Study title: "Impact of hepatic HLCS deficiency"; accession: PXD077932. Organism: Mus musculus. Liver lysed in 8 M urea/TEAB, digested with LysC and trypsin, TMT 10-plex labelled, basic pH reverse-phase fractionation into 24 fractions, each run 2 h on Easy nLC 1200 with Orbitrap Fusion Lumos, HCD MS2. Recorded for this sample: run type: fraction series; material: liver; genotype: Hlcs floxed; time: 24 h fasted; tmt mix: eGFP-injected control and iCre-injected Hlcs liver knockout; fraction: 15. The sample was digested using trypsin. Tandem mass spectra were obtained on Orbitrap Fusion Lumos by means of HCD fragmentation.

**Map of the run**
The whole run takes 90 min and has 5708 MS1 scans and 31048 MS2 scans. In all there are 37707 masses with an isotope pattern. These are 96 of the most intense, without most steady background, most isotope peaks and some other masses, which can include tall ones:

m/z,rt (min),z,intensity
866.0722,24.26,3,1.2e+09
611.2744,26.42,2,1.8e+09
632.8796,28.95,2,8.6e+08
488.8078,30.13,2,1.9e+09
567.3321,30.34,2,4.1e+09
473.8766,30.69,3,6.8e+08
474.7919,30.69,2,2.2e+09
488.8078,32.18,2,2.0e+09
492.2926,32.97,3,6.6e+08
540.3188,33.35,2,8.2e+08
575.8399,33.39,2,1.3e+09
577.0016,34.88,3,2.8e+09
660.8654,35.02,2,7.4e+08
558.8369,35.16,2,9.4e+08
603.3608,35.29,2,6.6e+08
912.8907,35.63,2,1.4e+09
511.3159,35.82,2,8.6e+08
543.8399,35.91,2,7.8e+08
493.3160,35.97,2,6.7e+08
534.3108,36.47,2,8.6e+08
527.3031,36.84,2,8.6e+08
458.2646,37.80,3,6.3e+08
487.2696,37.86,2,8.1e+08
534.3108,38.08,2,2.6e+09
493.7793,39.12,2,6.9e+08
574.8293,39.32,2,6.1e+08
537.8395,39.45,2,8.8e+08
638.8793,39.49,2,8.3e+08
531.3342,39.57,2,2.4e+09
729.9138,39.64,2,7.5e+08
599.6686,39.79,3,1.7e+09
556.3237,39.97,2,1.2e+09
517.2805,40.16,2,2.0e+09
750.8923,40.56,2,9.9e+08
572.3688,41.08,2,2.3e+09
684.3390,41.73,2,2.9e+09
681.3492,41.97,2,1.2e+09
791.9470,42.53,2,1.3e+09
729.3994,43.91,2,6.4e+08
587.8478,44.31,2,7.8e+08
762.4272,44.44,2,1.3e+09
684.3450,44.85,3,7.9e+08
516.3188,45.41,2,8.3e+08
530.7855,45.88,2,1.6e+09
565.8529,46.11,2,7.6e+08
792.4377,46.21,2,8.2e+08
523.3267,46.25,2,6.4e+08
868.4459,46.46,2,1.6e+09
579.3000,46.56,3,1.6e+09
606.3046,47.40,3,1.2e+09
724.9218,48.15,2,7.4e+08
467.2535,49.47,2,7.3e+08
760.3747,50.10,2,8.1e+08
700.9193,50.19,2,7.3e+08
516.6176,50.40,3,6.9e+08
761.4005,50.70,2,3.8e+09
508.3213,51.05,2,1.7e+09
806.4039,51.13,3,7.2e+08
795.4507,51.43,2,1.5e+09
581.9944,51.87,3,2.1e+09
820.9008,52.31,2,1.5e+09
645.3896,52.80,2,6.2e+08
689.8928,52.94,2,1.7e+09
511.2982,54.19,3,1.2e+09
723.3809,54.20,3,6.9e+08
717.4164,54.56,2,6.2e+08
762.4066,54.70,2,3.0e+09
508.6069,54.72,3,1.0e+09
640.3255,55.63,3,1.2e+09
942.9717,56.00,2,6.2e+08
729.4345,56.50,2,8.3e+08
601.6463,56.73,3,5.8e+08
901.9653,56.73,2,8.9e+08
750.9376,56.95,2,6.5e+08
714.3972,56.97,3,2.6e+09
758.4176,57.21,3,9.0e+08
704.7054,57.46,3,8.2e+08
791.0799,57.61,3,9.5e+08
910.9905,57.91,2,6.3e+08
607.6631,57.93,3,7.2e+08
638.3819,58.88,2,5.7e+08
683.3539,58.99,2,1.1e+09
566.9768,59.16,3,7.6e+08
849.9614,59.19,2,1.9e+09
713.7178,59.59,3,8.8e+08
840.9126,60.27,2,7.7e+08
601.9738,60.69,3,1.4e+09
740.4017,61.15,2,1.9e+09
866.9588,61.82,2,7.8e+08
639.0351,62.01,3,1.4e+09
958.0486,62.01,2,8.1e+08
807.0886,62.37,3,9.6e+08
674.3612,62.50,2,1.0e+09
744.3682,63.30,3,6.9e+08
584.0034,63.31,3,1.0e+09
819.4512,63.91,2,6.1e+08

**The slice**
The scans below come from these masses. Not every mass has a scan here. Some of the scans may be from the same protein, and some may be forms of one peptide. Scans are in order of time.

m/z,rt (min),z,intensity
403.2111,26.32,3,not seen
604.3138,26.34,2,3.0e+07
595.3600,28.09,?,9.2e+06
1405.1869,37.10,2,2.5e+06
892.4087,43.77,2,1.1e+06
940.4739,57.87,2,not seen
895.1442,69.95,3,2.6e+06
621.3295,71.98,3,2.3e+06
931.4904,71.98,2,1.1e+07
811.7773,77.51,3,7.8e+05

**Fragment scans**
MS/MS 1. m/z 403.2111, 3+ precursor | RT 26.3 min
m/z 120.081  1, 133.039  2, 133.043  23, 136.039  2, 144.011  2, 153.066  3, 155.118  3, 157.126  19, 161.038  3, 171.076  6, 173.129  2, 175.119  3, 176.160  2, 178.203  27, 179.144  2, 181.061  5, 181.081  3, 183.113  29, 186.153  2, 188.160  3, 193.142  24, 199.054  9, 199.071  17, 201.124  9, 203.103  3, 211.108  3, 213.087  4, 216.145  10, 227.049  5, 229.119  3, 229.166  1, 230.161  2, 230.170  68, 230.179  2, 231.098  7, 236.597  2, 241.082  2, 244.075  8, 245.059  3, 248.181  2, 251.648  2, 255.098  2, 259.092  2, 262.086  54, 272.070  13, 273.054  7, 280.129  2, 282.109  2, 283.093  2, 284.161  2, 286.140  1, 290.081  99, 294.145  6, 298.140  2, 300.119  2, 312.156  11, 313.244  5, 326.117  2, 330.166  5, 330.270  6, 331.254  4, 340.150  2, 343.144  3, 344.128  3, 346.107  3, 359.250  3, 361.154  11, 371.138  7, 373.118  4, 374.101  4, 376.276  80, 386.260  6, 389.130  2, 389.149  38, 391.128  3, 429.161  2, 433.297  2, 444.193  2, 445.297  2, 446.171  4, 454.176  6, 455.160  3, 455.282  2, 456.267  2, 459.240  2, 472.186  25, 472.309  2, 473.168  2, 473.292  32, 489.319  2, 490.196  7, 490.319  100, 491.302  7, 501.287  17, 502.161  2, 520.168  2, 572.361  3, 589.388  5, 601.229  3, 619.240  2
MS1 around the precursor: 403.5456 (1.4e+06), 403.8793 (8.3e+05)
Annotated peaks:
133.043 a1+
173.129 internal VT-CO
183.113 internal VT-H2O
201.124 internal VT
203.103 internal TE-CO
211.108 internal EV-H2O
213.087 internal TE-H2O
229.119 internal EV
230.170 tag ion
231.098 internal TE
262.086 a2+
272.070 b2-H2O+
290.081 b2+
312.156 internal EVT-H2O
330.166 internal EVT
359.250 y1-NH3+
361.154 a3+
371.138 b3-H2O+
376.276 y1+
389.149 b3+
472.186 b4-H2O+
472.309 y2-H2O+
473.292 y2-NH3+
490.196 b4+
490.319 y2+
572.361 y3-NH3+
589.388 y3+
601.229 b5-H2O+
619.240 b5+
Best candidate: C[Carbamidomethyl]EVTEVNK[TMT6plex] - 0.99
Protein: Activator of 90 kDa heat shock protein ATPase homolog 1 (Ahsa1, Q8BK64)

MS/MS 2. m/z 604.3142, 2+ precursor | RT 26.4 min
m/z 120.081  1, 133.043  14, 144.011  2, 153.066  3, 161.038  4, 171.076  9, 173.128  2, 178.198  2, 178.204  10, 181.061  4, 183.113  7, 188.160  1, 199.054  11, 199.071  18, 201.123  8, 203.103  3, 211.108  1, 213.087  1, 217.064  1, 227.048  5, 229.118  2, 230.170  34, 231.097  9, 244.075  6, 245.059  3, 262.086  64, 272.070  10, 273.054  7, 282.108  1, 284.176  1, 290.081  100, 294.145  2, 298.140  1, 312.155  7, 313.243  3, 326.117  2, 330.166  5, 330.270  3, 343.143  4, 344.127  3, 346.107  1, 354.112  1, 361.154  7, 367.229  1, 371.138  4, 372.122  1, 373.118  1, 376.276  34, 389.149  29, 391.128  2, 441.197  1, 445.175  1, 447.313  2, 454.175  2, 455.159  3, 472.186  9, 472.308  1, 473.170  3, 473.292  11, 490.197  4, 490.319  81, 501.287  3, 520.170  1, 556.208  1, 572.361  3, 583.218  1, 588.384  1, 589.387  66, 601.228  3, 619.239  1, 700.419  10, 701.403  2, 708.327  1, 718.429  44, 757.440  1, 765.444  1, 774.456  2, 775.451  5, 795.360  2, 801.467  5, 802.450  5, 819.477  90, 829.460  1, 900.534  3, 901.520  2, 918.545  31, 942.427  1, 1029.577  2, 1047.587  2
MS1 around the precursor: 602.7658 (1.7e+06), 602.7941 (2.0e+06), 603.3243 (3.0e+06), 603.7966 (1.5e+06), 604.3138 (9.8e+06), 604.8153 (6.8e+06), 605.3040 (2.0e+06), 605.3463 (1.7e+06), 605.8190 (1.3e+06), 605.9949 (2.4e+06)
The same neutral mass as scan 1, in a different charge state and at about the same time. Shared peaks include scan 1's b2+, b3+, b4+, b5+, y1+, y2+ and y3+.
Annotated peaks:
133.043 a1+
173.128 internal VT-CO
183.113 internal VT-H2O
201.123 internal VT
203.103 internal TE-CO
211.108 internal EV-H2O
213.087 internal TE-H2O
229.118 internal EV
230.170 tag ion
231.097 internal TE
262.086 a2+
272.070 b2-H2O+
290.081 b2+
312.155 internal EVT-H2O
330.166 internal EVT
361.154 a3+
371.138 b3-H2O+
376.276 y1+
389.149 b3+
472.186 b4-H2O+
472.308 y2-H2O+
473.292 y2-NH3+
490.197 b4+
490.319 y2+
572.361 y3-NH3+
589.387 y3+
601.228 b5-H2O+
619.239 b5+
700.419 y4-H2O+
701.403 y4-NH3+
718.429 y4+
801.467 y5-H2O+
802.450 y5-NH3+
819.477 y5+
900.534 y6-H2O+
901.520 y6-NH3+
918.545 y6+
1029.577 y7-H2O+
1047.587 y7+
Best candidate: C[Carbamidomethyl]EVTEVNK[TMT6plex] - 0.99
Protein: Activator of 90 kDa heat shock protein ATPase homolog 1 (Ahsa1, Q8BK64)

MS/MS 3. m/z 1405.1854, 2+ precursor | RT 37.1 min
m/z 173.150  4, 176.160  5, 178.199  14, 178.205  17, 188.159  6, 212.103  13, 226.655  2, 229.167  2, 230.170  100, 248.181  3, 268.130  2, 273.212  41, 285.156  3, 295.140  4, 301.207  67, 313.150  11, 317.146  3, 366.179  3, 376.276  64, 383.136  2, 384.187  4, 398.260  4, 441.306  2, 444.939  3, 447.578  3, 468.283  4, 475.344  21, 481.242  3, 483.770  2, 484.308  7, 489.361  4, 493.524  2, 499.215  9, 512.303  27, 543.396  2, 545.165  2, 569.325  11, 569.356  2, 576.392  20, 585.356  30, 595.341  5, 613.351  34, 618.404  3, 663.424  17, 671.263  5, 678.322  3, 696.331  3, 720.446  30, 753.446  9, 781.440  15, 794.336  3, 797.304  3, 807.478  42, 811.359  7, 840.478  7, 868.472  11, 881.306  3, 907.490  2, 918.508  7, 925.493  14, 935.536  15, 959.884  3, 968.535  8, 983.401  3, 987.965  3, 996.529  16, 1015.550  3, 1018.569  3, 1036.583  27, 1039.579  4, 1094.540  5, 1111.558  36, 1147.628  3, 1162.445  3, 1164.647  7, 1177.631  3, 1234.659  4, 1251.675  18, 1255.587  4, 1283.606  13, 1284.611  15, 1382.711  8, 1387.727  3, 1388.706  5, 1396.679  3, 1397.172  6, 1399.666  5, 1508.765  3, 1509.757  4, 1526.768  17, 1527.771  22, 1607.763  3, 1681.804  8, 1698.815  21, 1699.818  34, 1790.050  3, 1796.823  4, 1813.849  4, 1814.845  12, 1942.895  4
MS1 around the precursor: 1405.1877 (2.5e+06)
Annotated peaks: -
Best candidate: unassigned

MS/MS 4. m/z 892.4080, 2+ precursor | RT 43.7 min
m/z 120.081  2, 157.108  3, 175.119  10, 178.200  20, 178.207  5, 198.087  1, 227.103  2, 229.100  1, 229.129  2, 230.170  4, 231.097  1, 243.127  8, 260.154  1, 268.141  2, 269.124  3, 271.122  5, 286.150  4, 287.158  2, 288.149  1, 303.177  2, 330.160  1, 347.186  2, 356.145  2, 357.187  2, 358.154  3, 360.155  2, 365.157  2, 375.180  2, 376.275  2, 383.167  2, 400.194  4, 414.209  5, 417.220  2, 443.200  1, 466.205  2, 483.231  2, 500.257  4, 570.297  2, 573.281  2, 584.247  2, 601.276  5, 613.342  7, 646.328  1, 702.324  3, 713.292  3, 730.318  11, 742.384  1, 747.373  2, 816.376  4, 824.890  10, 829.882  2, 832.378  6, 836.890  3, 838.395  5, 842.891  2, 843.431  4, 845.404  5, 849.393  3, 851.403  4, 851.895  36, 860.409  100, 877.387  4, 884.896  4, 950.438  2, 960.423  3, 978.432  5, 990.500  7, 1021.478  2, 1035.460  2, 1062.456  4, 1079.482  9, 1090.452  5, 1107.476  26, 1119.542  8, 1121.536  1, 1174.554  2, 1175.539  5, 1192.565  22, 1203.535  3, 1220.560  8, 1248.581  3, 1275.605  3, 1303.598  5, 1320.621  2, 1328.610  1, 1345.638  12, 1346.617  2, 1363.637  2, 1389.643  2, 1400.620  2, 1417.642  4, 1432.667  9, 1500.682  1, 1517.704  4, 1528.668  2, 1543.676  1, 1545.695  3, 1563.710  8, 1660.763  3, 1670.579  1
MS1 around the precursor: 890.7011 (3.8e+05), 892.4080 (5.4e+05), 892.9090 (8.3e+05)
Annotated peaks:
120.081 imm F
157.108 y1-H2O+
175.119 y1+
260.154 a2+
271.122 b2-NH3+
286.150 y2-NH3+
288.149 b2+
303.177 y2+
347.186 a3+
356.145 internal PEE
358.154 b3-NH3+
375.180 b3+
400.194 y3-NH3+
417.220 y3+
500.257 y4-CH4SO+
573.281 a5+
584.247 b5-NH3+
601.276 b5+
613.342 y5-CH4SO+
702.324 a6+
713.292 b6-NH3+
730.318 b6+
742.384 y6-CH4SO+
843.431 y7-CH4SO+
849.393 a7+
860.409 prec-CH4SO++
877.387 b7+
950.438 a8+
960.423 b8-H2O+
978.432 b8+
990.500 y8-CH4SO+
1079.482 a9+
1090.452 b9-NH3+
1107.476 b9+
1119.542 y9-CH4SO+
1192.565 a10+
1203.535 b10-NH3+
1220.560 b10+
1248.581 y10-CH4SO+
1303.598 b11-CH4SO+
1345.638 y11-CH4SO+
1417.642 b12-CH4SO+
1432.667 y12-CH4SO+
1545.695 b13-CH4SO+
1563.710 y13-CH4SO+
Best candidate: RMSPEEFTEIM[Oxidation]NQR - 0.99
Protein: Hydroxymethylglutaryl-CoA synthase, mitochondrial (Hmgcs2, P54869)

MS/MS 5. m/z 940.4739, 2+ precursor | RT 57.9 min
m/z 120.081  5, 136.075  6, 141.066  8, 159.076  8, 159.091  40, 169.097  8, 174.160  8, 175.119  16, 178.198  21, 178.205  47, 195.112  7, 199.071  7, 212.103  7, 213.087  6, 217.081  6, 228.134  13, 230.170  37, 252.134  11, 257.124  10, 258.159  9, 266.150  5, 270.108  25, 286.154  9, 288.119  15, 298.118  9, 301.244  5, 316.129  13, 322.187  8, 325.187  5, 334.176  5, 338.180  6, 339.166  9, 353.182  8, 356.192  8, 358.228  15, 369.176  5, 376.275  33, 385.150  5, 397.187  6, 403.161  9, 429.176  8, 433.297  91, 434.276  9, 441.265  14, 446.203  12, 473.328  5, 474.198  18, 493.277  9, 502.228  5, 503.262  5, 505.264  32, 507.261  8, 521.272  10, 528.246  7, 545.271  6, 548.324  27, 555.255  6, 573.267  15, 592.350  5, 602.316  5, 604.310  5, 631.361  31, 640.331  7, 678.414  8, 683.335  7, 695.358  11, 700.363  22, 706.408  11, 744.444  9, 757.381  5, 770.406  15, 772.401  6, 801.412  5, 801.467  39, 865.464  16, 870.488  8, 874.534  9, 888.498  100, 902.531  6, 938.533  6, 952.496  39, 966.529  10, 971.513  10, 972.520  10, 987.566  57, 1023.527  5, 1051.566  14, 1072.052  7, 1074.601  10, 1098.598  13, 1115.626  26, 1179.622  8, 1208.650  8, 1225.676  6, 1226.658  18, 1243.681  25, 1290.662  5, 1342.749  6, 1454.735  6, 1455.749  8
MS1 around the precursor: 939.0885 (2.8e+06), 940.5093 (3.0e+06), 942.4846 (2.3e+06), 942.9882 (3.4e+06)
Annotated peaks:
141.066 b2-H2O+
159.076 b2+
159.091 imm W
230.170 tag ion
270.108 b3-H2O+
288.119 b3+
356.192 internal VQQ
376.275 y1+
385.150 internal SEW-H2O
403.161 internal SEW
433.297 y2+
446.203 a4+
474.198 b4+
502.228 internal SEWV
545.271 a5+
548.324 y3+
555.255 b5-H2O+
573.267 b5+
631.361 y4-CH4SO+
695.358 y4+
744.444 y5-CH4SO+
801.467 y6-CH4SO+
865.464 y6+
888.498 y7-CH4SO+
952.496 y7+
987.566 y8-CH4SO+
1051.566 y8+
1115.626 y9-CH4SO+
1179.622 y9+
1243.681 y10-CH4SO+
1290.662 y10-NH3+
1342.749 y11-CH4SO+
Best candidate: ASEWVQQVSGLM[Oxidation]DGK[TMT6plex] - 0.99
Protein: Alanine--tRNA ligase, cytoplasmic (Aars1, Q8BGQ7)

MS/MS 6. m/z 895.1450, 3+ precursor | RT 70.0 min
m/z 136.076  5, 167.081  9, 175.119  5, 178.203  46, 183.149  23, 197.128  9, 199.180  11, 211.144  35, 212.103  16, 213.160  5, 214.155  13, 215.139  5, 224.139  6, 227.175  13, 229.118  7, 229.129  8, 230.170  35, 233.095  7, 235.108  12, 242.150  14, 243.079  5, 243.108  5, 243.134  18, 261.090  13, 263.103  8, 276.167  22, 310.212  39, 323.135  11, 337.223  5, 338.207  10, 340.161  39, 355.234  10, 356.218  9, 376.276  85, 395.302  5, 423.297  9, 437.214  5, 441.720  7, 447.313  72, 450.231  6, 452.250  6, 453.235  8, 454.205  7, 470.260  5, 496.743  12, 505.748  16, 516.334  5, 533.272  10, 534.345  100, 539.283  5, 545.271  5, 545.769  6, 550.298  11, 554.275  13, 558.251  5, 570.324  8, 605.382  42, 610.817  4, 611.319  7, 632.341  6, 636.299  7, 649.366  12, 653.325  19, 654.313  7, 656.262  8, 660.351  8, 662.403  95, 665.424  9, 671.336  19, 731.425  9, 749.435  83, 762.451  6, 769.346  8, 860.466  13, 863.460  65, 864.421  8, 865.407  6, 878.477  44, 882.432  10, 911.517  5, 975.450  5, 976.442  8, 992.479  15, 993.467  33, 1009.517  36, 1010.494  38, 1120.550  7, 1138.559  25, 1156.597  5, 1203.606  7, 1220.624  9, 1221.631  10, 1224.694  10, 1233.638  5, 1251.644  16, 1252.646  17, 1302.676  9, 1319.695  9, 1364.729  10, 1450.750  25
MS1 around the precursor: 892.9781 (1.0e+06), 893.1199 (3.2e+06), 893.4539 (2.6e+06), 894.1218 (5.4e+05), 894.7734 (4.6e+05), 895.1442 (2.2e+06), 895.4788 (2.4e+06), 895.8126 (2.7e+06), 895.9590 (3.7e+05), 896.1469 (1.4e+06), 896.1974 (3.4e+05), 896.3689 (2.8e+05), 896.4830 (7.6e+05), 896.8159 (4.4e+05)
Annotated peaks:
183.149 internal PL-CO
199.180 internal LI-CO
211.144 internal PL
212.103 internal NP
213.160 internal LV
214.155 a2+
215.139 internal LE-CO
224.139 b2-H2O+
227.175 internal LI
229.118 internal ID
230.170 tag ion
233.095 internal EM-CO
242.150 b2+
243.079 internal EM-H2O
243.108 internal NQ
243.134 internal LE
261.090 internal EM
310.212 internal PLV
337.223 b3-H2O+
338.207 b3-NH3+
340.161 internal PNQ
355.234 b3+
356.218 internal ILE
376.276 y1+
423.297 internal PLVI
437.214 internal PNQP
447.313 y2+
452.250 b4-H2O+
453.235 b4-NH3+
454.205 internal NPNQ
470.260 b4+
516.334 y3-H2O+
534.345 y3+
539.283 b5-H2O+
550.298 internal PNQPL
605.382 y4+
649.366 internal PNQPLV
653.325 b6-H2O+
654.313 b6-NH3+
662.403 y5+
665.424 internal PLVILE
671.336 b6+
731.425 y6-H2O+
749.435 y6+
860.466 y7-H2O+
864.421 b8-H2O+
865.407 b8-NH3+
878.477 y7+
882.432 b8+
992.479 b9-H2O+
993.467 b9-NH3+
1009.517 y8+
1010.494 b9+
1120.550 y9-H2O+
1138.559 y9+
1203.606 b11-NH3+
1220.624 b11+
1221.631 y21++
1233.638 y10-H2O+
1251.644 y10+
1252.646 y10+ iso1
1302.676 b12-NH3+
1319.695 b12+
1364.729 y11+
Best candidate: QLIDSNPNQPLVILEMESGASAK[TMT6plex] - 0.99
Protein: Alanine--tRNA ligase, cytoplasmic (Aars1, Q8BGQ7)

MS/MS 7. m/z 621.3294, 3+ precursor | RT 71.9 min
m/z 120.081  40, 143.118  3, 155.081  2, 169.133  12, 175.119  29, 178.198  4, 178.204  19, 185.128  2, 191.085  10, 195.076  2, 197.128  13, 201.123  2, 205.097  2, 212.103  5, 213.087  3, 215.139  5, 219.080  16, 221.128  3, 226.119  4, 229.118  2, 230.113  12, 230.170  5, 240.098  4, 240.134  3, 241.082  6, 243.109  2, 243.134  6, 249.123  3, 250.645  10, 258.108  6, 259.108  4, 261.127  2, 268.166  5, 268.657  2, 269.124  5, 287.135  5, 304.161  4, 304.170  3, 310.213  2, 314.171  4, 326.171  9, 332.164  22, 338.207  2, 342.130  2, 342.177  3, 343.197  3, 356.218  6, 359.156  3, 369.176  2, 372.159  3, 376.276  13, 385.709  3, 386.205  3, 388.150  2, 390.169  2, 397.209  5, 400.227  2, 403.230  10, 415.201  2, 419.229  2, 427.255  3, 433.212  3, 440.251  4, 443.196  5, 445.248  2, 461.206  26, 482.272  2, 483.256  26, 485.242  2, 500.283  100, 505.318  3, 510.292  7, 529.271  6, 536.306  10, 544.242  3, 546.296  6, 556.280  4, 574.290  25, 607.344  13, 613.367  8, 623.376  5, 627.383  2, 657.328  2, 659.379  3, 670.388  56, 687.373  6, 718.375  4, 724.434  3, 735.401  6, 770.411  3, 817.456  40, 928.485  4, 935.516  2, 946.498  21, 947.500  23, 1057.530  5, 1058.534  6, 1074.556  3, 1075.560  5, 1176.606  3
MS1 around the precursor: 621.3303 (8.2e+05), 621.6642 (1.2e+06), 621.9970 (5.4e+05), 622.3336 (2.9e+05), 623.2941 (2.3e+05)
Annotated peaks:
120.081 imm F
155.081 b2-CH4SO+
169.133 internal PV-CO
175.119 y1+
185.128 internal AL
191.085 a2+
197.128 internal PV
201.123 internal VE-CO
205.097 internal FG
212.103 internal TQ-H2O
215.139 internal LT
219.080 b2+
229.118 internal VE
230.113 internal TQ
240.098 internal QE-H2O
243.134 internal LE
250.645 y4++
258.108 internal QE
268.166 b3-CH4SO+
287.135 y2-NH3+
304.161 y2+
304.170 a3+
310.213 internal IPV
314.171 internal ALE
326.171 internal PVE
332.164 b3+
338.207 internal LEL-H2O
343.197 internal LTQ
356.218 internal LEL
359.156 internal TQE
386.205 y3-NH3+
397.209 b4-CH4SO+
400.227 y7-H2O++
403.230 y3+
427.255 internal ALEL
433.212 a4+
443.196 b4-H2O+
461.206 b4+
482.272 y4-H2O+
483.256 y4-NH3+
500.283 y4+
510.292 b5-CH4SO+
529.271 y9-NH3++
546.296 a5+
556.280 b5-H2O+
574.290 b5+
613.367 y5+
623.376 b6-CH4SO+
659.379 a6+
670.388 y6+
687.373 b6+
770.411 b7-H2O+
817.456 y7+
928.485 y8-H2O+
946.498 y8+
947.500 y8+ iso1
1057.530 y9-NH3+
1058.534 y9-NH3+ iso1
1074.556 y9+
Best candidate: M[Oxidation]ALELLTQEFGIPVER - 0.99
Protein: Alanine--tRNA ligase, cytoplasmic (Aars1, Q8BGQ7)

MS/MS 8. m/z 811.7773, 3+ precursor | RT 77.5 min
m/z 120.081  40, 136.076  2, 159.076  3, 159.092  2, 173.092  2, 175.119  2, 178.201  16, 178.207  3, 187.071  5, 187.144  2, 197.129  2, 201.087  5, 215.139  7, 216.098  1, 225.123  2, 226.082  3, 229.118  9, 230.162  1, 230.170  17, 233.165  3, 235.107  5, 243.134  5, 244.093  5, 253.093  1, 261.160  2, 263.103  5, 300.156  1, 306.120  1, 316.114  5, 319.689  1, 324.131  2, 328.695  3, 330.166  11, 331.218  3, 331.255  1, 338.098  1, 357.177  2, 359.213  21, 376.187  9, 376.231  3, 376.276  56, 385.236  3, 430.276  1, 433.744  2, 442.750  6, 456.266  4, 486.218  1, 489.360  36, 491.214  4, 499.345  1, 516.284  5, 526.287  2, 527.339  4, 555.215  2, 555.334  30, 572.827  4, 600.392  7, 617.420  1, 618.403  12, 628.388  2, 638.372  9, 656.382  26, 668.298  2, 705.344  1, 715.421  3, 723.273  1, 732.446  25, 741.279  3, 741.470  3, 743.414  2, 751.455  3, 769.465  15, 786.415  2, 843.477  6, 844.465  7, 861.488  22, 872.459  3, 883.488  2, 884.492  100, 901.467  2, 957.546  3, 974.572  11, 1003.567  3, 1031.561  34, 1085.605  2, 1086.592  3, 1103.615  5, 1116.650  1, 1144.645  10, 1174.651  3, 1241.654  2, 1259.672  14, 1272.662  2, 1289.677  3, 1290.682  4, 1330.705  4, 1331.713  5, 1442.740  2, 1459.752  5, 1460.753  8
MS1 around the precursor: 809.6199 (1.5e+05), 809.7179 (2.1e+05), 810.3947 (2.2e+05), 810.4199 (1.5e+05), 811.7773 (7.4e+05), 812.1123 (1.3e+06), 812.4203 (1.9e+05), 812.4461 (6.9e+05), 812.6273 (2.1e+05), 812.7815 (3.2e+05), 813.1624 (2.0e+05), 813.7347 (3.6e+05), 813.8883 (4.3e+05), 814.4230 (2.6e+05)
Annotated peaks:
120.081 imm F
159.076 internal DA-CO
173.092 internal AE-CO
187.071 internal DA
187.144 internal TL-CO
197.129 internal PV
201.087 internal AE
215.139 internal TL
216.098 internal EN-CO
225.123 internal EL-H2O
226.082 internal EN-H2O
229.118 internal LD
230.170 tag ion
233.165 internal FL-CO
235.107 internal DF-CO
243.134 internal EL
244.093 internal EN
261.160 internal FL
263.103 internal DF
300.156 internal LDA
316.114 internal DAE
330.166 internal TLD
331.218 a1+
357.177 internal LEN
359.213 b1+
376.187 internal LDF
376.276 y1+
456.266 b2+
486.218 internal ELEN
489.360 y2+
491.214 internal DFLD
526.287 internal PVTLD
527.339 a3+
555.334 b3+
600.392 y3-H2O+
618.403 y3+
628.388 a4+
638.372 b4-H2O+
656.382 b4+
715.421 y4-NH3+
732.446 y4+
741.470 a5+
751.455 b5-H2O+
769.465 b5+
843.477 y5-H2O+
844.465 y5-NH3+
861.488 y5+
884.492 b6+
957.546 y6-NH3+
974.572 y6+
1003.567 a7+
1031.561 b7+
1085.605 y7-H2O+
1086.592 y7-NH3+
1103.615 y7+
1116.650 a8+
1144.645 b8+
1174.651 y8+
1241.654 b9-H2O+
1259.672 b9+
1272.662 y9-NH3+
1289.677 y9+
1290.682 y9+ iso1
1330.705 b10+
1331.713 b10+ iso1
1459.752 b11+
1460.753 b11+ iso1
Best candidate: [TMT6plex]-EPVTLDFLDAELENEIK[TMT6plex] - 0.99
Protein: Voltage-dependent calcium channel subunit alpha-2/delta-1 (Cacna2d1, O08532)

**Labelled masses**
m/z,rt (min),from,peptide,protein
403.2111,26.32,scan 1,C[Carbamidomethyl]EVTEVNK[TMT6plex],Ahsa1
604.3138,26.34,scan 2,C[Carbamidomethyl]EVTEVNK[TMT6plex],Ahsa1
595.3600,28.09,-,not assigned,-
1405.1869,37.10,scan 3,not assigned,-
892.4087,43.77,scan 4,RMSPEEFTEIM[Oxidation]NQR,Hmgcs2
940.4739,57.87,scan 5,ASEWVQQVSGLM[Oxidation]DGK[TMT6plex],Aars1
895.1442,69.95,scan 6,QLIDSNPNQPLVILEMESGASAK[TMT6plex],Aars1
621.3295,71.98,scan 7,M[Oxidation]ALELLTQEFGIPVER,Aars1
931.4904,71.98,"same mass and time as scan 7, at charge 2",M[Oxidation]ALELLTQEFGIPVER,Aars1
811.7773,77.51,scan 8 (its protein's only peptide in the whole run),[TMT6plex]-EPVTLDFLDAELENEIK[TMT6plex],Cacna2d1 (rests on one peptide)

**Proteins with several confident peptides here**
- Scans 5, 6 and 7: 3 peptides of Alanine--tRNA ligase, cytoplasmic (Aars1, Q8BGQ7). These scans cover residues 117-132, 847-869 and 916-930 of its 968 residues.